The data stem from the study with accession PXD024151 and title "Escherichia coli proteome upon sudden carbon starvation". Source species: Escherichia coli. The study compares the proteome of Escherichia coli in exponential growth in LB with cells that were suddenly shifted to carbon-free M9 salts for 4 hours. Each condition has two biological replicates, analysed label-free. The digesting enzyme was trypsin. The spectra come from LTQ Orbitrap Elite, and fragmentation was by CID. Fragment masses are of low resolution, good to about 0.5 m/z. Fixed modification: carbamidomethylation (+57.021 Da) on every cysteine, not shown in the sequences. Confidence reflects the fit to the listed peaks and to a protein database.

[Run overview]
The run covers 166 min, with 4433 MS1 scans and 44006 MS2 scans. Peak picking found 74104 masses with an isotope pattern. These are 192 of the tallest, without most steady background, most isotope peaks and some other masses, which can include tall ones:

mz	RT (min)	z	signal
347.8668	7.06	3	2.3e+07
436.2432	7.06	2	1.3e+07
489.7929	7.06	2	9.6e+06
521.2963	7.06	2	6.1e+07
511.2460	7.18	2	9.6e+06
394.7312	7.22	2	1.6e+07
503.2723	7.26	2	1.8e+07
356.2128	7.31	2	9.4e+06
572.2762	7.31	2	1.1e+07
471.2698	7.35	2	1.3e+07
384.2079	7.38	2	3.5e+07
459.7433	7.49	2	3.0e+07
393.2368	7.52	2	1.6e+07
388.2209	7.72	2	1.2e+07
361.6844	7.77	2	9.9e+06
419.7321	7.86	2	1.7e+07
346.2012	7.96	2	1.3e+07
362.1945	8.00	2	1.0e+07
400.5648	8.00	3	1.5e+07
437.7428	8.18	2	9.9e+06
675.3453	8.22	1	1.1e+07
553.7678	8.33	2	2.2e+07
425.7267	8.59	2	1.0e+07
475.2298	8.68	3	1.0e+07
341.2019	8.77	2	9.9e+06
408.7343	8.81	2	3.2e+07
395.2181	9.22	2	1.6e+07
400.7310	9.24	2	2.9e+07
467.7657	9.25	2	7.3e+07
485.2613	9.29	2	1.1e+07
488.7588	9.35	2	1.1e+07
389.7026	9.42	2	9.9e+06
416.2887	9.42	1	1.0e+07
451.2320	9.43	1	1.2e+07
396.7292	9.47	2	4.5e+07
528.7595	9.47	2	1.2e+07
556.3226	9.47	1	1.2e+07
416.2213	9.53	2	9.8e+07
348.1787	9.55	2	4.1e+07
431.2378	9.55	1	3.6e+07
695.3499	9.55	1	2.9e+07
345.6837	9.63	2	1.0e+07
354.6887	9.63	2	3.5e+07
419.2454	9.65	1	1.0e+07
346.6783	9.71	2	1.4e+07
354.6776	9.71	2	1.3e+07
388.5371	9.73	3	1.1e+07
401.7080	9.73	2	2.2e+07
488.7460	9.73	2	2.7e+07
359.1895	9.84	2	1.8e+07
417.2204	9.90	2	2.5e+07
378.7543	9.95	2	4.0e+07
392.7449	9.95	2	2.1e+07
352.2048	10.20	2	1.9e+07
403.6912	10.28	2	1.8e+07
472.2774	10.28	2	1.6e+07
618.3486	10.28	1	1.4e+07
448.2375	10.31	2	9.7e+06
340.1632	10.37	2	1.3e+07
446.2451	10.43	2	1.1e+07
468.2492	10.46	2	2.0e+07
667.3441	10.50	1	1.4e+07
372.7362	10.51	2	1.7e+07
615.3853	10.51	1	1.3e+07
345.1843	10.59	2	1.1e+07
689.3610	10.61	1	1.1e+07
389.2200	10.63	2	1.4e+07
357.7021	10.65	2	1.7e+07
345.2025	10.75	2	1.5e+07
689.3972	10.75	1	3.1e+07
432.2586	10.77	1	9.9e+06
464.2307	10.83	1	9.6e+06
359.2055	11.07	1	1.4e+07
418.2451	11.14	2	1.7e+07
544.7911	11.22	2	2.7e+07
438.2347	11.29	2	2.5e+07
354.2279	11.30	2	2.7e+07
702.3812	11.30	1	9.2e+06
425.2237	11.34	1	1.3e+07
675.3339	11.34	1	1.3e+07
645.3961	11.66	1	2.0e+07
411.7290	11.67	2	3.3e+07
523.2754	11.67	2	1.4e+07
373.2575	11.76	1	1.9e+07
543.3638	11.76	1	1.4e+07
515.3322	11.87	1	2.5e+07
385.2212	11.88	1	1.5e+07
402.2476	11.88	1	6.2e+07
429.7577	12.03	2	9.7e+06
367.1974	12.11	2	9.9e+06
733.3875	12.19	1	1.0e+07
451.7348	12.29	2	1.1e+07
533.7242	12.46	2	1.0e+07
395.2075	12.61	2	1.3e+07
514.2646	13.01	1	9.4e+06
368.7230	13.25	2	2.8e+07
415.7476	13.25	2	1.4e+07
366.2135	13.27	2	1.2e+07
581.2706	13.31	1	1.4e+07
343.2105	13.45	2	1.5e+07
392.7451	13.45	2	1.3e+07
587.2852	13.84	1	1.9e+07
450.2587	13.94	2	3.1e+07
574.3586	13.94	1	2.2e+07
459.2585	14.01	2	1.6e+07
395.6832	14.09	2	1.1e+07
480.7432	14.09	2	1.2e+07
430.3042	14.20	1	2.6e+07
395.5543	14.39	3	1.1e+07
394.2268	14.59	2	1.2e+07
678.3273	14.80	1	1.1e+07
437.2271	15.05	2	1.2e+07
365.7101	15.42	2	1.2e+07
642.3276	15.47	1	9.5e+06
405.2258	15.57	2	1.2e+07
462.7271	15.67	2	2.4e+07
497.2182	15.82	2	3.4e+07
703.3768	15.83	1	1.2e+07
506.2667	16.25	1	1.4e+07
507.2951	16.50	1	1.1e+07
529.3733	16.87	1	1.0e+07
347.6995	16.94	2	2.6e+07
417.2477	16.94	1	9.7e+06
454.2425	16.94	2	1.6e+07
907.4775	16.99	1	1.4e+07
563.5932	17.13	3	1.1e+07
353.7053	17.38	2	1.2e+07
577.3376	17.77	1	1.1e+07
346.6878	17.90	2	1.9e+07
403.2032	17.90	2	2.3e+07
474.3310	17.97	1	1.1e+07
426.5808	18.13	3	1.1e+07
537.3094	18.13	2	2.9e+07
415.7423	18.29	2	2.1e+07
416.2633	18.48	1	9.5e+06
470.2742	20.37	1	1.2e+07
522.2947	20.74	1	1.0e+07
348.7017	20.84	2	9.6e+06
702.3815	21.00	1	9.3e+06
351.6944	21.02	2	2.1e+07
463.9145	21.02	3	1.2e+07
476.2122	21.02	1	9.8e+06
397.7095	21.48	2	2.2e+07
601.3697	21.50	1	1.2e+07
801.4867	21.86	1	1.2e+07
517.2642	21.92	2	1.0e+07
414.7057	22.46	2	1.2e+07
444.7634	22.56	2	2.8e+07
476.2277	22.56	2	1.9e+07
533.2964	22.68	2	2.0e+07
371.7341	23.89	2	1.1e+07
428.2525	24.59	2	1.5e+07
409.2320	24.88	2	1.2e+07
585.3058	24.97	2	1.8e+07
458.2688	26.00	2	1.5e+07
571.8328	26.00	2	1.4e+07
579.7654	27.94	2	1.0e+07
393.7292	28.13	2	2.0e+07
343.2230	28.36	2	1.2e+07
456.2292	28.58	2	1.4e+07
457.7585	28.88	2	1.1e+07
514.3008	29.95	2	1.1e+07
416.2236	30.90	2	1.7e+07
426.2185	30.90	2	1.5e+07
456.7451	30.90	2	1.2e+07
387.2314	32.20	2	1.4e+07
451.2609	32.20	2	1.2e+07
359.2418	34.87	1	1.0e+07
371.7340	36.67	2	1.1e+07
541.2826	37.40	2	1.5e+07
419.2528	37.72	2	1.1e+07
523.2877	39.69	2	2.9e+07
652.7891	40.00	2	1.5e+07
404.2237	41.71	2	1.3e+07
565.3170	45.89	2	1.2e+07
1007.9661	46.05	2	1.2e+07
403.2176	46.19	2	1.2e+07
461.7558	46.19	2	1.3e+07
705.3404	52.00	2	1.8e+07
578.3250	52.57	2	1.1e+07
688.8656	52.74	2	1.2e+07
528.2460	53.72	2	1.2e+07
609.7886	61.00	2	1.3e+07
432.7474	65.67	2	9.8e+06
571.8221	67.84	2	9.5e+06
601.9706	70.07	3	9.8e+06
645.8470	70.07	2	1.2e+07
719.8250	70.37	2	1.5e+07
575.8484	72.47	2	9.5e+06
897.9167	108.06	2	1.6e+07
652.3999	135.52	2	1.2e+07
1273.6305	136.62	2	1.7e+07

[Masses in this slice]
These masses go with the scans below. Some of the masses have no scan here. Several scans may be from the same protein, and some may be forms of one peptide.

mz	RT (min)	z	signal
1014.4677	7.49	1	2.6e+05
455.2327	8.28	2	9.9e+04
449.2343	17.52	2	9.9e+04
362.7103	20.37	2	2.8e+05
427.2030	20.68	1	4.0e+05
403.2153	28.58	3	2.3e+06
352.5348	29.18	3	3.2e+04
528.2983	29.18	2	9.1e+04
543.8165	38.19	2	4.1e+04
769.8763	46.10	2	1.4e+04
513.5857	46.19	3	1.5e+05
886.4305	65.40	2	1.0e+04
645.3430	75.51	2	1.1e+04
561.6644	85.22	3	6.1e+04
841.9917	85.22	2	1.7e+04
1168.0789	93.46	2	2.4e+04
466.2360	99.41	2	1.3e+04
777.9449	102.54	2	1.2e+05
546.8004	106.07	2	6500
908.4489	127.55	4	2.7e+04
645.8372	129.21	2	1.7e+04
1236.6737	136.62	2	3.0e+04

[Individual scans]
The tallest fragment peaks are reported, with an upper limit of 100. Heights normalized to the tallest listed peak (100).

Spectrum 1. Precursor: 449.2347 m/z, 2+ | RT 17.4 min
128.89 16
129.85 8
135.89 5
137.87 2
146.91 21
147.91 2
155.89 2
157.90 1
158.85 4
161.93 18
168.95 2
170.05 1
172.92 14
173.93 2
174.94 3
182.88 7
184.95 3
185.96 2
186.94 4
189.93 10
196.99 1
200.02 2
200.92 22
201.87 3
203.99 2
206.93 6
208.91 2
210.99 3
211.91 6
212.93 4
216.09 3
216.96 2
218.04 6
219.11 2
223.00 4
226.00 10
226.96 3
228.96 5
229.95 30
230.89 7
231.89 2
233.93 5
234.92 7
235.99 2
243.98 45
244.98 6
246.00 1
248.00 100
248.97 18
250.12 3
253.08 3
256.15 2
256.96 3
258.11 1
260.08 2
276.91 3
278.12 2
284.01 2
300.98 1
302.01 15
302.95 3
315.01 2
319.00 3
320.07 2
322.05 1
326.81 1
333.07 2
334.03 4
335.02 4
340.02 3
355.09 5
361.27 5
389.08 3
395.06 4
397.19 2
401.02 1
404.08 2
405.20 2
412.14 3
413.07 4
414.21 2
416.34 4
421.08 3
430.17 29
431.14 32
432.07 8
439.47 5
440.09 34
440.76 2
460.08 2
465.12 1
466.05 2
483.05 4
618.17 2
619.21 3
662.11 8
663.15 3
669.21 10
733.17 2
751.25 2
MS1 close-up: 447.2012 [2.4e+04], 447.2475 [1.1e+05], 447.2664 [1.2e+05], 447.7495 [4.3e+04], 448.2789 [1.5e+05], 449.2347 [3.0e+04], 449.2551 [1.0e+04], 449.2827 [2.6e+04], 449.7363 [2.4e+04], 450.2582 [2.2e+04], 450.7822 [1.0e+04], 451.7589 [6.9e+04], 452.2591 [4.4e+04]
Putative IDs:
1) EVWQHAK [high]
Protein: Corrinoid adenosyltransferase (btuR, P0A9H5)
Explained peaks: {"146.91": "y1", "218.04": "y2", "355.09": "y3", "440.09": "parent-H2O++", "669.21": "y5"}

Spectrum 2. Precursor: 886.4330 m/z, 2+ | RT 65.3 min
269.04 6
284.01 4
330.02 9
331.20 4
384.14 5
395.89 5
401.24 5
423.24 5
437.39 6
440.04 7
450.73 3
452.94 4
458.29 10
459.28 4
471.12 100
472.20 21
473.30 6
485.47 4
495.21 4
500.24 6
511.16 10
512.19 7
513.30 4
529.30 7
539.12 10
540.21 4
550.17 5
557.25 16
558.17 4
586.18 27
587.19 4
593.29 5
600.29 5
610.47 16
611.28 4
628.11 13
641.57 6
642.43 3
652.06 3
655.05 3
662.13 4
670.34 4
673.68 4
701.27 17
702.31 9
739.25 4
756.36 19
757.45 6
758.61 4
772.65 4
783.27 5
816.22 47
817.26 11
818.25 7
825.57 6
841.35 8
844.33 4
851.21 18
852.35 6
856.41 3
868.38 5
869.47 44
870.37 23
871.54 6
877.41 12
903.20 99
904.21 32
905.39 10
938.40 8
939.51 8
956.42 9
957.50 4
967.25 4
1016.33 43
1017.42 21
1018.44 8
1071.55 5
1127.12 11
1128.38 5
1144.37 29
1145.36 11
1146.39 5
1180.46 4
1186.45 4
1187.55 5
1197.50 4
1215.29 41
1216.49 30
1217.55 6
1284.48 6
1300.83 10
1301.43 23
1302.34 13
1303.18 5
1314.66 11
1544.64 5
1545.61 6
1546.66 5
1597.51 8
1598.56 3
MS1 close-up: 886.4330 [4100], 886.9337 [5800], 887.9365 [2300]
Putative IDs:
1) VQTEVAQLSDDDPQAR [very high]
Protein: Sensor protein QseC (qseC, Q8X524)
Explained peaks: {"440.04": "b4-H2O", "458.29": "b4", "459.28": "b4 iso1", "471.12": "y4", "472.20": "y4 iso1", "529.30": "a5", "539.12": "b5-H2O", "557.25": "b5", "558.17": "b5 iso1", "586.18": "y5", "587.19": "y5 iso1", "600.29": "a6", "628.11": "b6", "701.27": "y6", "702.31": "y6 iso1", "739.25": "b7-NH3", "756.36": "b7", "757.45": "b7 iso1", "816.22": "y7", "817.26": "y7 iso1", "841.35": "a8", "851.21": "b8-H2O", "869.47": "b8", "870.37": "b8 iso1", "877.41": "parent-H2O++", "903.20": "y8", "904.21": "y8 iso1", "938.40": "b9-H2O", "956.42": "b9", "957.50": "b9 iso1", "1016.33": "y9", "1017.42": "y9 iso1", "1071.55": "b10", "1144.37": "y10", "1145.36": "y10 iso1", "1186.45": "b11", "1197.50": "y11-H2O", "1215.29": "y11", "1216.49": "y11 iso1", "1284.48": "b12-NH3", "1301.43": "b12", "1302.34": "b12 iso1", "1314.66": "y12", "1544.64": "y14", "1545.61": "y14 iso1", "1597.51": "b15", "1598.56": "b15 iso1"}

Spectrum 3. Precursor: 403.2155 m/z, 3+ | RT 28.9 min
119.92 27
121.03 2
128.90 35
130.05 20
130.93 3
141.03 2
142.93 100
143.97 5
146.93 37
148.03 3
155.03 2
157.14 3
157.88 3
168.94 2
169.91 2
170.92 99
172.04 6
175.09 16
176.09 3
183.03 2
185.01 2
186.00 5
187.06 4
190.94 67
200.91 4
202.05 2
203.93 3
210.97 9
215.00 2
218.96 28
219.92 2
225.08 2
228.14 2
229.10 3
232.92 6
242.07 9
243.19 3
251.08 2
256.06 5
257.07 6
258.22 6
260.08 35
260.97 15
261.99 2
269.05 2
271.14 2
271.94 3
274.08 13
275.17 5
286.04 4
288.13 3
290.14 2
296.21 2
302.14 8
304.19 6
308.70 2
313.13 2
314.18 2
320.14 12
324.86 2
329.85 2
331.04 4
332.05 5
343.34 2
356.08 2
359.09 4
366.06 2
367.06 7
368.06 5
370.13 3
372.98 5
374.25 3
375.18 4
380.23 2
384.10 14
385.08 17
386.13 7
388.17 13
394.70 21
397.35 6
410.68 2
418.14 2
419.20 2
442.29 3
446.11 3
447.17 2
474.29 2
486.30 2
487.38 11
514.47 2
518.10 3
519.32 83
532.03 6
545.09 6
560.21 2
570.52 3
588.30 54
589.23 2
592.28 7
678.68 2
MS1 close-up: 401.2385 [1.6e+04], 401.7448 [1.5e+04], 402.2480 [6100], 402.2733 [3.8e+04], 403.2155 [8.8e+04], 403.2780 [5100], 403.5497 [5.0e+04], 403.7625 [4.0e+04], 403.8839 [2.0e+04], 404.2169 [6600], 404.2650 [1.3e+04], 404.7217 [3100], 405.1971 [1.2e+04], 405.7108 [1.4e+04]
Putative IDs:
1) KIEDFGEEIK [low]
Protein: Large polyvalent protein-associated domain-containing protein (Z1495, Q8X470), if the peptide is right
Explained peaks: {"119.92": "imm F", "128.90": "y1-H2O", "146.93": "y1", "242.07": "b2", "260.08": "y2", "518.10": "y4"}

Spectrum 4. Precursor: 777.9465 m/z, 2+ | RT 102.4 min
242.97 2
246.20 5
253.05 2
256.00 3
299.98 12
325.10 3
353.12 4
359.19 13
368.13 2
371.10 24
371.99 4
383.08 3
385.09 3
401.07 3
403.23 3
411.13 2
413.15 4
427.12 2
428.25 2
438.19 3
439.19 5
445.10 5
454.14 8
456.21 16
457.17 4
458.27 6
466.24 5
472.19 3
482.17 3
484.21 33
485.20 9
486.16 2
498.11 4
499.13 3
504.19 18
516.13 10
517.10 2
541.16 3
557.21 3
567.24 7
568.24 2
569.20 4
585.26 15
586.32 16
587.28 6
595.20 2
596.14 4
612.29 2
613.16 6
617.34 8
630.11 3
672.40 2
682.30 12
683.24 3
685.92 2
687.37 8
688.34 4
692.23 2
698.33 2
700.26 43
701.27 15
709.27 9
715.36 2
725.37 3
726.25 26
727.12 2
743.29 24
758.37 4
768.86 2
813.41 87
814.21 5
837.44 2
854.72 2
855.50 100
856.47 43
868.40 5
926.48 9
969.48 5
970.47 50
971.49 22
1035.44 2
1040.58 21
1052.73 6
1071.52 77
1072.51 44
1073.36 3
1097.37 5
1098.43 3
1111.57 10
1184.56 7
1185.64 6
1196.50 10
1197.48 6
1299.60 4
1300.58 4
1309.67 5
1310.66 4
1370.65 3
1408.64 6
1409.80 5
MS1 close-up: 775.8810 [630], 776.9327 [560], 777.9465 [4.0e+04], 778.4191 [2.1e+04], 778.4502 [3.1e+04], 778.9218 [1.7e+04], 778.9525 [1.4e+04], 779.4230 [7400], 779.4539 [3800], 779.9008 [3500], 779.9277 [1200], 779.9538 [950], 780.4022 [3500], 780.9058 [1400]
Putative IDs:
1) ALADITDPATGAVIVK [very high]
Protein: Formate dehydrogenase-O major subunit (fdoG, P32176)
Explained peaks: {"246.20": "y2", "256.00": "b3", "353.12": "b4-H2O", "359.19": "y3", "371.10": "b4", "371.99": "b4 iso1", "456.21": "a5", "458.27": "y4", "466.24": "b5-H2O", "484.21": "b5", "485.20": "b5 iso1", "557.21": "a6", "567.24": "b6-H2O", "568.24": "b6-H2O iso1", "585.26": "b6", "586.32": "y6", "587.28": "y6 iso1", "672.40": "a7", "682.30": "b7-H2O", "683.24": "b7-H2O iso1", "687.37": "y7", "688.34": "y7 iso1", "700.26": "b7", "701.27": "b7 iso1", "758.37": "y8", "837.44": "y9-H2O", "855.50": "y9", "856.47": "y9 iso1", "868.40": "b9", "969.48": "b10", "970.47": "y10", "971.49": "y10 iso1", "1071.52": "y11", "1072.51": "y11 iso1", "1184.56": "y12", "1185.64": "y12 iso1", "1196.50": "b13", "1197.48": "b13 iso1", "1299.60": "y13", "1300.58": "y13 iso1", "1309.67": "b14", "1310.66": "b14 iso1", "1370.65": "y14", "1408.64": "b15", "1409.80": "b15 iso1"}

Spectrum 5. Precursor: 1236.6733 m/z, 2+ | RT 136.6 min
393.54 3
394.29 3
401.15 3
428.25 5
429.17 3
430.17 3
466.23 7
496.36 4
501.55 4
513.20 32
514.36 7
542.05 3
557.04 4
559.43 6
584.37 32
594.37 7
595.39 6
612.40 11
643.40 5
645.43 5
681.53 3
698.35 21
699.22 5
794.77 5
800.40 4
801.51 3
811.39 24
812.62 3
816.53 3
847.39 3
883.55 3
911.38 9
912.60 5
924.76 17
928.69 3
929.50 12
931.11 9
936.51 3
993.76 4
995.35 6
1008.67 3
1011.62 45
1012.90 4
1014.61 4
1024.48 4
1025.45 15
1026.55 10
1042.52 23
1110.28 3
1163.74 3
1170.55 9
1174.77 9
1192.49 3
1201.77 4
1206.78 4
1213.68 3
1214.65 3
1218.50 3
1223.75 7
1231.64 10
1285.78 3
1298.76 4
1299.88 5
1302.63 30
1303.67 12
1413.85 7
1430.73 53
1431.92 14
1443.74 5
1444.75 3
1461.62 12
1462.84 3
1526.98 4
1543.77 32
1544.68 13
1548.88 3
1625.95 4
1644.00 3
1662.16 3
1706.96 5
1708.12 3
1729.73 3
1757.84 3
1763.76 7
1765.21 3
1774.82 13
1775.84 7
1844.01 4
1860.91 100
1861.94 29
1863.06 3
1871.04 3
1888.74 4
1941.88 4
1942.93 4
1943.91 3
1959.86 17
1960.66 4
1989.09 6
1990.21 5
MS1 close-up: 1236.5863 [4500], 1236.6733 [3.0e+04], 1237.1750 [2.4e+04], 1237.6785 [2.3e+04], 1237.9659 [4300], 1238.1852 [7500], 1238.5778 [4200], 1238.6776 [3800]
Putative IDs:
1) ELLQQPGYIQAGYSLLNAPVAAR [very high]
Protein: Selenocysteine-specific elongation factor (selB, P14081)
Explained peaks: {"466.23": "b4-H2O", "513.20": "y5", "514.36": "y5 iso1", "584.37": "y6", "594.37": "b5-H2O", "612.40": "b5", "698.35": "y7", "699.22": "y7 iso1", "811.39": "y8", "911.38": "b8-H2O", "924.76": "y9", "929.50": "b8", "931.11": "y18++", "1011.62": "y10", "1014.61": "a9", "1024.48": "b9-H2O", "1025.45": "b9-NH3", "1026.55": "b9-NH3 iso1", "1042.52": "b9", "1170.55": "b10", "1174.77": "y11", "1223.75": "b11-H2O", "1231.64": "y12", "1298.76": "b12", "1302.63": "y13", "1303.67": "y13 iso1", "1430.73": "y14", "1431.92": "y14 iso1", "1443.74": "b13-H2O", "1461.62": "b13", "1543.77": "y15", "1544.68": "y15 iso1", "1548.88": "b14", "1706.96": "y16", "1708.12": "y16 iso1", "1757.84": "b16-NH3", "1763.76": "y17", "1774.82": "b16", "1775.84": "b16 iso1", "1844.01": "y18-NH3", "1860.91": "y18", "1861.94": "y18 iso1", "1871.04": "b17-H2O", "1941.88": "b18-H2O", "1959.86": "b18", "1960.66": "b18 iso1", "1989.09": "y19", "1990.21": "y19 iso1"}

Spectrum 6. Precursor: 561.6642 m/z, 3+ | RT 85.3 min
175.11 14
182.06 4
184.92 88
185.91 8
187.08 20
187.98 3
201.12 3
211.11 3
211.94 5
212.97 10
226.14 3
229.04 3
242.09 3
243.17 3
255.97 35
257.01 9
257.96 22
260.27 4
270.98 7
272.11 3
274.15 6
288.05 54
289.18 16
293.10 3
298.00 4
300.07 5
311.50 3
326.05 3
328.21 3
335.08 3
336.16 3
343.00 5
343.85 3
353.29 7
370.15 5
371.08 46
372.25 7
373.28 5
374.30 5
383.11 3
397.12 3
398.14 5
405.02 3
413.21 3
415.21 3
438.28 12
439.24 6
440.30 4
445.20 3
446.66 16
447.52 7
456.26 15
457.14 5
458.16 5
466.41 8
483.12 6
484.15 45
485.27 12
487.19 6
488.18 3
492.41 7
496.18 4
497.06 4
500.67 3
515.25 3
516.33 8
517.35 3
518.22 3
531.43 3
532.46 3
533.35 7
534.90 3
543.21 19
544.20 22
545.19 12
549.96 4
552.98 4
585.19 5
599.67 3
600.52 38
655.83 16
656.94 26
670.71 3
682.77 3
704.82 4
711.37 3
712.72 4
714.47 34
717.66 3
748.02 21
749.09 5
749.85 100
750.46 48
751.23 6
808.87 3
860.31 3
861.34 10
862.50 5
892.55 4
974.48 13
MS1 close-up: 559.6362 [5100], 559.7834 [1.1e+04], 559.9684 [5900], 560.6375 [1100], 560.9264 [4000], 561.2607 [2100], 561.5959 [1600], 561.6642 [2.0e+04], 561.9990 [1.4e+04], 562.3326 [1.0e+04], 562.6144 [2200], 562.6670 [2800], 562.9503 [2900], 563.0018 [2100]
Against scan 4, the neutral mass is about 128.09 Da heavier. The peaks in common include that scan's b3, b4, b5 and b6. Shifted by that mass: that scan's y2 to 374.30 (y3 here), y3 to 487.19 (y4 here).
Putative IDs:
1) ALADITDPATGAVIVKK [very high]
Protein: Formate dehydrogenase-O major subunit (fdoG, P32176)
Explained peaks: {"184.92": "b2", "255.97": "b3", "257.96": "y2-NH3", "371.08": "b4", "372.25": "b4 iso1", "374.30": "y3", "438.28": "y13+++", "456.26": "a5", "484.15": "b5", "487.19": "y4", "585.19": "b6", "600.52": "y12++", "655.83": "b14++", "656.94": "y13++", "714.47": "y7 or y14++", "749.85": "y15++"}

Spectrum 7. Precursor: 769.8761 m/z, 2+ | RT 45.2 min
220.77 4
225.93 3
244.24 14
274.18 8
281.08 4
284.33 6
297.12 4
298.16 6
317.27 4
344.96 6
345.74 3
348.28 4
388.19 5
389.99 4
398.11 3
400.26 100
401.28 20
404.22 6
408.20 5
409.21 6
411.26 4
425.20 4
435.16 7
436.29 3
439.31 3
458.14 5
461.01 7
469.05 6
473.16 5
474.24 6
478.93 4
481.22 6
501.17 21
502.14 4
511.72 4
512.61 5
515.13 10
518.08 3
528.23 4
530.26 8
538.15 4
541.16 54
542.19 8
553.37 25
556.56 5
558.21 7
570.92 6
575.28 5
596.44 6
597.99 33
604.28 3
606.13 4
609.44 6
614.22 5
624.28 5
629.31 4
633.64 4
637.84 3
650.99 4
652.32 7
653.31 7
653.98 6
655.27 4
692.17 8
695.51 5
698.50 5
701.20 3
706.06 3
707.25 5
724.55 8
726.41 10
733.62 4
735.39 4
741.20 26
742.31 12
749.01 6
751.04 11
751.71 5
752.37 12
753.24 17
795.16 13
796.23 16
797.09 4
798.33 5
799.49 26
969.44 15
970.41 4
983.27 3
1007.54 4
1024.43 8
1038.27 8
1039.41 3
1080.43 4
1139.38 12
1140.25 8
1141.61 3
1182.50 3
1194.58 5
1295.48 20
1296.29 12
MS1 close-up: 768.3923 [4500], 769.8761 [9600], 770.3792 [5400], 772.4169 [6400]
Putative IDs:
1) ASADPQGNPWDPKR [very high]
Protein: Formate dehydrogenase-O major subunit (fdoG, P32176)
Explained peaks: {"400.26": "y3", "401.28": "y3 iso1", "515.13": "y4", "597.99": "y10++", "741.20": "b8", "742.31": "b8 iso1", "798.33": "y6", "969.44": "y8", "970.41": "y8 iso1", "1024.43": "b10", "1080.43": "y9-NH3", "1139.38": "b11", "1140.25": "b11 iso1", "1194.58": "y10"}

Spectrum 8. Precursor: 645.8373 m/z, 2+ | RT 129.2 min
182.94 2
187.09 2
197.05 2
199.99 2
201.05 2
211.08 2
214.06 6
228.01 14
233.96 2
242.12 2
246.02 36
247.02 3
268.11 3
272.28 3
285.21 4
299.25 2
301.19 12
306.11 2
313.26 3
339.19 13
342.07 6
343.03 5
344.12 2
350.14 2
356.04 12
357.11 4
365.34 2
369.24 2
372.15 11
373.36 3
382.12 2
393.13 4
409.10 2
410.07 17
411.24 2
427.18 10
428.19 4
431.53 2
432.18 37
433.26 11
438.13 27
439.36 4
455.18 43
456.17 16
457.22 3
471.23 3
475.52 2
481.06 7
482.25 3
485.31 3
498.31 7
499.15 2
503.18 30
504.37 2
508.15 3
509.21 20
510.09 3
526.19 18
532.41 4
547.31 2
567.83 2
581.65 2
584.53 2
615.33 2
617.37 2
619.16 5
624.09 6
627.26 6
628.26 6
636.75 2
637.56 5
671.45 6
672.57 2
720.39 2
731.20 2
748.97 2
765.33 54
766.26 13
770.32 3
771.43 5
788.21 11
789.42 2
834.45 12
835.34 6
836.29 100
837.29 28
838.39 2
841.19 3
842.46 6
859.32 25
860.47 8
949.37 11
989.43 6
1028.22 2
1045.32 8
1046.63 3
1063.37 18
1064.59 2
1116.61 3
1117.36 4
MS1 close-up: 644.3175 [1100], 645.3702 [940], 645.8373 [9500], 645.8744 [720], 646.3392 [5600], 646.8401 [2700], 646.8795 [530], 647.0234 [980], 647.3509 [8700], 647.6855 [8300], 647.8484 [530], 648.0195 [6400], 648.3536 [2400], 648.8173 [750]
Putative IDs:
1) GAVNLADFAWAR [very high]
Protein: Selenocysteine-specific elongation factor (selB, P14081)
Explained peaks: {"199.99": "a3", "228.01": "b3", "246.02": "y2", "342.07": "b4", "427.18": "a5", "432.18": "y3", "433.26": "y3 iso1", "438.13": "b5-NH3", "455.18": "b5", "456.17": "b5 iso1", "503.18": "y4", "504.37": "y4 iso1", "508.15": "b6-H2O", "509.21": "b6-NH3", "510.09": "b6-NH3 iso1", "526.19": "b6", "765.33": "y6", "766.26": "y6 iso1", "770.32": "b8-H2O", "788.21": "b8", "836.29": "y7", "837.29": "y7 iso1", "859.32": "b9", "860.47": "b9 iso1", "949.37": "y8", "1063.37": "y9"}

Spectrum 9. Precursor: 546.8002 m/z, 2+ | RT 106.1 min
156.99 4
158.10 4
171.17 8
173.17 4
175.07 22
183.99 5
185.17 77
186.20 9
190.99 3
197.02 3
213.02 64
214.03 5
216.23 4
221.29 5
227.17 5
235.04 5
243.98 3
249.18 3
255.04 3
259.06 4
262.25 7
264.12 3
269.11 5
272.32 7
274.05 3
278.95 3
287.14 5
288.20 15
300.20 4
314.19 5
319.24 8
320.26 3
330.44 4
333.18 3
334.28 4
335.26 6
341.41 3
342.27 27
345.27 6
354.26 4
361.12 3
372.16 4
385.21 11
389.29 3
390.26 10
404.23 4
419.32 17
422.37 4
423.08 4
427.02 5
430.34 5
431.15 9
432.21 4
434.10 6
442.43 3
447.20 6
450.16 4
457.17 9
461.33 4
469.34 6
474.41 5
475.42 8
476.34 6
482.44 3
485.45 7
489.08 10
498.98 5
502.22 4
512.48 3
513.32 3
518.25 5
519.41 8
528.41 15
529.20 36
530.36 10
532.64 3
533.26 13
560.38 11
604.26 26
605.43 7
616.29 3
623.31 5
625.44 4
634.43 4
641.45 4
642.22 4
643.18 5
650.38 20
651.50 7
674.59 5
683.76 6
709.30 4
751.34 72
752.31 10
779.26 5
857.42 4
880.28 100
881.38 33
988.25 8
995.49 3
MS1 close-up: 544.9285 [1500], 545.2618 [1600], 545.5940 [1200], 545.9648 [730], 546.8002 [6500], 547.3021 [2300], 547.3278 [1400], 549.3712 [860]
Putative IDs:
1) IVEFANMIR [very high]
Protein: Selenocysteine-specific elongation factor (selB, P14081)
Explained peaks: {"175.07": "y1", "185.17": "a2", "213.02": "b2", "288.20": "y2", "314.19": "a3", "342.27": "b3", "419.32": "y3", "489.08": "b4", "533.26": "y4", "560.38": "b5", "604.26": "y5", "605.43": "y5 iso1", "751.34": "y6", "752.31": "y6 iso1", "880.28": "y7", "881.38": "y7 iso1"}

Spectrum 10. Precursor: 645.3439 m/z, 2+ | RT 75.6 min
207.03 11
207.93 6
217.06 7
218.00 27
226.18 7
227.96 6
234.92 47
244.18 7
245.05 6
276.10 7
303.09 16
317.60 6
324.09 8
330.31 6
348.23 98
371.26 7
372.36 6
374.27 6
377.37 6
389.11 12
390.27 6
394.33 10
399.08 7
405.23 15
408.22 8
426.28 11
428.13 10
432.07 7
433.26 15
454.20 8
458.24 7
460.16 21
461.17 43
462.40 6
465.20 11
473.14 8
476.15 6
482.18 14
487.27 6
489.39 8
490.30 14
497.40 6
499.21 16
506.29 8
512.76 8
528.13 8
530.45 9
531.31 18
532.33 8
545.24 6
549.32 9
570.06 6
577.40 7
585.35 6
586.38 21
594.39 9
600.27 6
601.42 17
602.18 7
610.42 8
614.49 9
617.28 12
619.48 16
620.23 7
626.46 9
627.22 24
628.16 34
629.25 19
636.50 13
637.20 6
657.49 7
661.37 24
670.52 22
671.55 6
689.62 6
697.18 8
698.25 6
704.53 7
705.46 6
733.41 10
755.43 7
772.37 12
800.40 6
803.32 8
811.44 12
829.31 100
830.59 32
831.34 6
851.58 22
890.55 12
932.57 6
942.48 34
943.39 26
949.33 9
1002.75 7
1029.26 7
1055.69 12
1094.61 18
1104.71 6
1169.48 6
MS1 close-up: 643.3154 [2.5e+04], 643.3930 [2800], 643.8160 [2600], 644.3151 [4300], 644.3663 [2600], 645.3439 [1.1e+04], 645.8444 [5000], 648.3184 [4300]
Putative IDs:
1) AYILGEGPDGVAK [very high]
Protein: Dimethyl sulfoxide reductase DmsA (dmsA, P18775)
Explained peaks: {"207.03": "a2", "217.06": "b2-H2O", "218.00": "y2", "234.92": "b2", "348.23": "b3", "374.27": "y4", "433.26": "a4", "461.17": "b4", "490.30": "a5", "586.38": "y6", "636.50": "parent-H2O++", "772.37": "y8", "829.31": "y9", "942.48": "y10", "943.39": "y10 iso1", "1055.69": "y11"}

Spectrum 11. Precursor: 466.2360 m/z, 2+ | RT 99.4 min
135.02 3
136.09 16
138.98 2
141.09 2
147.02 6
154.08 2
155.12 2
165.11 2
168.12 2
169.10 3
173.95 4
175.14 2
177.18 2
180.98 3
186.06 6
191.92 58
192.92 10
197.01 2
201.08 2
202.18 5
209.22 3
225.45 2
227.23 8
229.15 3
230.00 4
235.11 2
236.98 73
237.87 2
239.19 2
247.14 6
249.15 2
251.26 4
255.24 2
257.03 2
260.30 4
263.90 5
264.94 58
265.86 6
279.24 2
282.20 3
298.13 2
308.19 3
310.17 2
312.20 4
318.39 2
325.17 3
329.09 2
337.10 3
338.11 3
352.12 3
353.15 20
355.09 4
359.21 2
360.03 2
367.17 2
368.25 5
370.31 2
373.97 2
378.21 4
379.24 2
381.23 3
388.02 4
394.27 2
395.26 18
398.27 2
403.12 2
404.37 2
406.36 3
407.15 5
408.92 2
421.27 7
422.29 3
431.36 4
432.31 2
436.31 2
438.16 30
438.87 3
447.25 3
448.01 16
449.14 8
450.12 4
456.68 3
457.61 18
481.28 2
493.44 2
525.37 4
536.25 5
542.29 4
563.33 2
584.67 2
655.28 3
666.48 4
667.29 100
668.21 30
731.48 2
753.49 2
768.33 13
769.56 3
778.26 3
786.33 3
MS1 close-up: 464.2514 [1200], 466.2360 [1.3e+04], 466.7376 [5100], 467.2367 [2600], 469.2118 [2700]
Putative IDs: no peptide assigned

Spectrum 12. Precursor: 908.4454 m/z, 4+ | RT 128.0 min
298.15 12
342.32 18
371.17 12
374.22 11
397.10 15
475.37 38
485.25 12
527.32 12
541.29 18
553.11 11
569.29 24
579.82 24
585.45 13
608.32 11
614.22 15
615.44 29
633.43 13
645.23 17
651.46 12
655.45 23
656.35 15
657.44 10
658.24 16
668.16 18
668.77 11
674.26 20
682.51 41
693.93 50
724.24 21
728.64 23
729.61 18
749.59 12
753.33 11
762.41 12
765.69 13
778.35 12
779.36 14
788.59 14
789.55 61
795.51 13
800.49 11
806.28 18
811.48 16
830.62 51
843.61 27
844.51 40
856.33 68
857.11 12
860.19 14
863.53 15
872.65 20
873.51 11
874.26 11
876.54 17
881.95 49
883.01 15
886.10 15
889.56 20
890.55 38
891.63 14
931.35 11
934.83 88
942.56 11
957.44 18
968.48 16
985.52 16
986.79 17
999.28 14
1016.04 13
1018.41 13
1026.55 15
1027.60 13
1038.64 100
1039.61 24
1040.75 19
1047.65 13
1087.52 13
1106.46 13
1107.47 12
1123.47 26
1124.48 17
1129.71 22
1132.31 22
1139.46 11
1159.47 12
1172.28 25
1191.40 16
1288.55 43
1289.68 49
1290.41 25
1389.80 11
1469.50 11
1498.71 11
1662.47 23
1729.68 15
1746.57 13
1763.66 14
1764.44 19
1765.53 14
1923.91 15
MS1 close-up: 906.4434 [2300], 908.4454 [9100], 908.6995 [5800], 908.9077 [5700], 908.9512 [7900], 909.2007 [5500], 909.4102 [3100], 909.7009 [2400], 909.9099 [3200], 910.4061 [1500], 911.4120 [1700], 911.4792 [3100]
Putative IDs:
1) MAEGPFPEHYEPFETPLGTNPLHPN(+0.98)VISNPAAR [low]
2) MAEGPFPEHYEPFETPLGTNPLHPNVISN(+0.98)PAAR [very low]
Protein: Formate dehydrogenase-O major subunit (fdoG, P32176), if the peptide is right
Explained peaks (top candidate): {"371.17": "b4-H2O", "615.44": "y6", "633.43": "b6", "728.64": "y7", "881.95": "b15++", "934.83": "y18++", "942.56": "y9", "985.52": "y19++", "1159.47": "b10", "1172.28": "y22++", "1288.55": "b11", "1289.68": "y12"}

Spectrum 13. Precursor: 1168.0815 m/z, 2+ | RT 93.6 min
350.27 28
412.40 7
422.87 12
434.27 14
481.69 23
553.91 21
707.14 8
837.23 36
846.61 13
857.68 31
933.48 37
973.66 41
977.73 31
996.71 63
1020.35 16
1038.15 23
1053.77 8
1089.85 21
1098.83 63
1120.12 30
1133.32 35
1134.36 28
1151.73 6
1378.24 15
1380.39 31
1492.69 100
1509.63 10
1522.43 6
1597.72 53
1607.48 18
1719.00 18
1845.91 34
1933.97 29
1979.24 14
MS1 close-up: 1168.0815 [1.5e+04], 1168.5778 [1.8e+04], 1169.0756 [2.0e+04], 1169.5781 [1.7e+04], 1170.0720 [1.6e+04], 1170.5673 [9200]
Putative IDs: unknown

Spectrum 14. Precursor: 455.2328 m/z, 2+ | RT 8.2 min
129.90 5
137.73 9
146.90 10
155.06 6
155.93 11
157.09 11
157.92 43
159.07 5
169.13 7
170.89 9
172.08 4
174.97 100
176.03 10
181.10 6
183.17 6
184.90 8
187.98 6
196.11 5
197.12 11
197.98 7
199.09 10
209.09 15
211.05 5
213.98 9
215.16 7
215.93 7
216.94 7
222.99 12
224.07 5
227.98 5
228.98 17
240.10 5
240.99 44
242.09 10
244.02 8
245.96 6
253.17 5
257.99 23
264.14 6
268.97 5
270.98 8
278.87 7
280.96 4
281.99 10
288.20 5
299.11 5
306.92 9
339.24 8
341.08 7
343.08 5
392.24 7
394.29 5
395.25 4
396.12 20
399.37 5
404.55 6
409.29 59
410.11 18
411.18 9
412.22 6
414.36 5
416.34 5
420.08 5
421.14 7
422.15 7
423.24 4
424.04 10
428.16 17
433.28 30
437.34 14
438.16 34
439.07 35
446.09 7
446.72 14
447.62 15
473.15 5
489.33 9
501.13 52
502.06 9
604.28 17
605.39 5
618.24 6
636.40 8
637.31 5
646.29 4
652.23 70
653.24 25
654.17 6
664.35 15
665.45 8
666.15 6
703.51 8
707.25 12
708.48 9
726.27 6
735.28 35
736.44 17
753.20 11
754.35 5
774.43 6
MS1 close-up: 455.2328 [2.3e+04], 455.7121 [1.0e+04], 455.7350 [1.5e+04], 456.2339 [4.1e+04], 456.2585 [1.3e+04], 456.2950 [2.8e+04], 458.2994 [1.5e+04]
Putative IDs:
1) TRGGEYAR [very high]
Protein: Gamma-glutamylcyclotransferase family protein YtfP (ytfP, P0AE50)
Explained peaks: {"174.97": "y1", "228.98": "y2-NH3", "240.10": "b2-H2O", "240.99": "b2-NH3", "245.96": "y2", "257.99": "b2", "409.29": "y3", "410.11": "y3 iso1", "501.13": "b5", "502.06": "b5 iso1", "646.29": "b6-H2O", "652.23": "y6", "653.24": "y6 iso1", "664.35": "b6", "665.45": "b6 iso1", "735.28": "b7", "736.44": "b7 iso1"}

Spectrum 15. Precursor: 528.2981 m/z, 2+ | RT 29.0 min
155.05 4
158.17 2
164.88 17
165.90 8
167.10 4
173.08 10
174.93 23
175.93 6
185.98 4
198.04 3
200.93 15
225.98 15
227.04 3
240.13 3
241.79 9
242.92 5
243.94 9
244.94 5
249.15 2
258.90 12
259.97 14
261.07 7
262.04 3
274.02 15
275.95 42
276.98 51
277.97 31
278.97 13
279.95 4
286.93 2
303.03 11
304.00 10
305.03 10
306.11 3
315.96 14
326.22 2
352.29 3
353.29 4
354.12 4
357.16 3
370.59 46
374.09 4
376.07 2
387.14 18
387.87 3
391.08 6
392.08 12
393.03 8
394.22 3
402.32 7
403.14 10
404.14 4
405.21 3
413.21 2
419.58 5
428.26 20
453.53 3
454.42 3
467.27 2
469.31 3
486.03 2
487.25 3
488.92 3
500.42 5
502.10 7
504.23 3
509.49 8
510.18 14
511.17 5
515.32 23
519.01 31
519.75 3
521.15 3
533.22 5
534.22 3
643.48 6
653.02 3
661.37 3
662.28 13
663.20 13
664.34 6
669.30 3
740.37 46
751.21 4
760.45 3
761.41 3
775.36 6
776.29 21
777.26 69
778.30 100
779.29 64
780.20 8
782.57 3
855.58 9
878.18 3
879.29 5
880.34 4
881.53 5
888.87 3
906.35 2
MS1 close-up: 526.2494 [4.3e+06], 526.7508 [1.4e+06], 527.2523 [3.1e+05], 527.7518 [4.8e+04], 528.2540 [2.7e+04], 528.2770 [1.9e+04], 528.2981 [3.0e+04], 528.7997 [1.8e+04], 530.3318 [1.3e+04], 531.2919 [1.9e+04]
Putative IDs:
1) AEDPQKLVR [very high]
Protein: Phage shock protein A (pspA, P0AFM7)
Explained peaks: {"173.08": "a2", "174.93": "y1", "200.93": "b2", "274.02": "y2", "315.96": "b3", "370.59": "y6++", "387.14": "y3", "428.26": "y7++", "515.32": "y4", "519.01": "parent-H2O++", "740.37": "y6"}

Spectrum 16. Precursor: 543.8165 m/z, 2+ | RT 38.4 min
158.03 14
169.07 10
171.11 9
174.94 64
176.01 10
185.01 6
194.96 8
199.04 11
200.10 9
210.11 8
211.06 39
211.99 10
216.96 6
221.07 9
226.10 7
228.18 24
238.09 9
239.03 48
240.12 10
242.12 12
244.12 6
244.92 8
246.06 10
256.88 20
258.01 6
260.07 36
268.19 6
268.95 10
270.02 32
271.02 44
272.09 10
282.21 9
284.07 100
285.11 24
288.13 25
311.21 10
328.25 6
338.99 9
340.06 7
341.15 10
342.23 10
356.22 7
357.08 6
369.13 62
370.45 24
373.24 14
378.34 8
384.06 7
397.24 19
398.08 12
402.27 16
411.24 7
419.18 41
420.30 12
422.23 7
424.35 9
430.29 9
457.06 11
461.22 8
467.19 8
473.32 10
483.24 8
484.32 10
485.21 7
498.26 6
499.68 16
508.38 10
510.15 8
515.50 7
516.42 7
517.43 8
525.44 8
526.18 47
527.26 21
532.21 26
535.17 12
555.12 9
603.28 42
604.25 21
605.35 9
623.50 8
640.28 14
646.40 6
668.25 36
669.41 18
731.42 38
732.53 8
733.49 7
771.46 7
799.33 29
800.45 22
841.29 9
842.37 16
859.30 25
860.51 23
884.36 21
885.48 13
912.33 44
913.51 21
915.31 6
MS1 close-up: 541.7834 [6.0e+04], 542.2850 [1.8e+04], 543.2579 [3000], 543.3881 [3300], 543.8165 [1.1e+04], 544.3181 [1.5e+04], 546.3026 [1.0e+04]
Putative IDs:
1) ARQQALMLR [very high]
Protein: Phage shock protein A (pspA, P0AFM7)
Explained peaks: {"158.03": "y1-NH3", "174.94": "y1", "210.11": "b2-H2O", "211.06": "b2-NH3", "228.18": "b2", "270.02": "y2-H2O", "288.13": "y2", "328.25": "a3", "356.22": "b3", "419.18": "y3", "420.30": "y3 iso1", "430.29": "y7++", "467.19": "b4-NH3", "508.38": "y8++", "532.21": "y4", "555.12": "b5", "603.28": "y5", "604.25": "y5 iso1", "668.25": "b6", "669.41": "b6 iso1", "731.42": "y6", "732.53": "y6 iso1", "799.33": "b7", "842.37": "y7-NH3", "859.30": "y7", "912.33": "b8", "913.51": "b8 iso1"}

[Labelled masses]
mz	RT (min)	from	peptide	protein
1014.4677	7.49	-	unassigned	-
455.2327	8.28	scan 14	TRGGEYAR	ytfP
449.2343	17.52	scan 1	EVWQHAK	btuR
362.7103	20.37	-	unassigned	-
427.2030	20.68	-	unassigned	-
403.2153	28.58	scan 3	KIEDFGEEIK (only a guess)	Large polyvalent protein-associated domain-containing protein (Q8X470), if the peptide is right
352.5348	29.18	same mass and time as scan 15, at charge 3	AEDPQKLVR	pspA
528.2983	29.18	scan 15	AEDPQKLVR	pspA
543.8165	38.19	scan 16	ARQQALMLR	pspA
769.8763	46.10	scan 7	ASADPQGNPWDPKR	fdoG
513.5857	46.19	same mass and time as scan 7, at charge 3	ASADPQGNPWDPKR	fdoG
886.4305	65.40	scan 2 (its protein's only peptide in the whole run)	VQTEVAQLSDDDPQAR	qseC (rests on one peptide)
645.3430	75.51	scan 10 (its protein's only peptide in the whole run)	AYILGEGPDGVAK	dmsA (rests on one peptide)
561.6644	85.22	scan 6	ALADITDPATGAVIVKK	fdoG
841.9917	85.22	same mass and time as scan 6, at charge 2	ALADITDPATGAVIVKK	fdoG
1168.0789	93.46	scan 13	unassigned	-
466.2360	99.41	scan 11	unassigned	-
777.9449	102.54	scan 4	ALADITDPATGAVIVK	fdoG
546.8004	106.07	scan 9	IVEFANMIR	selB
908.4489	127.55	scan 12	MAEGPFPEHYEPFETPLGTNPLHPN(+0.98)VISNPAAR (uncertain)	fdoG, if the peptide is right
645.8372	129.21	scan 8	GAVNLADFAWAR	selB
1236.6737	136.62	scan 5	ELLQQPGYIQAGYSLLNAPVAAR	selB

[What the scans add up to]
- Scans 4, 6 and 7: 3 peptides of Formate dehydrogenase-O major subunit (fdoG, P32176). These scans cover residues 701-717 and 783-796 of its 1016 residues. Scan 12 may belong here too.
- Scans 5, 8 and 9: 3 peptides of Selenocysteine-specific elongation factor (selB, P14081). These scans cover residues 376-387, 396-418 and 550-558 of its 614 residues.
- Scans 15 and 16: 2 peptides of Phage shock protein A (pspA, P0AFM7). These scans cover residues 22-30 and 134-142 of its 222 residues.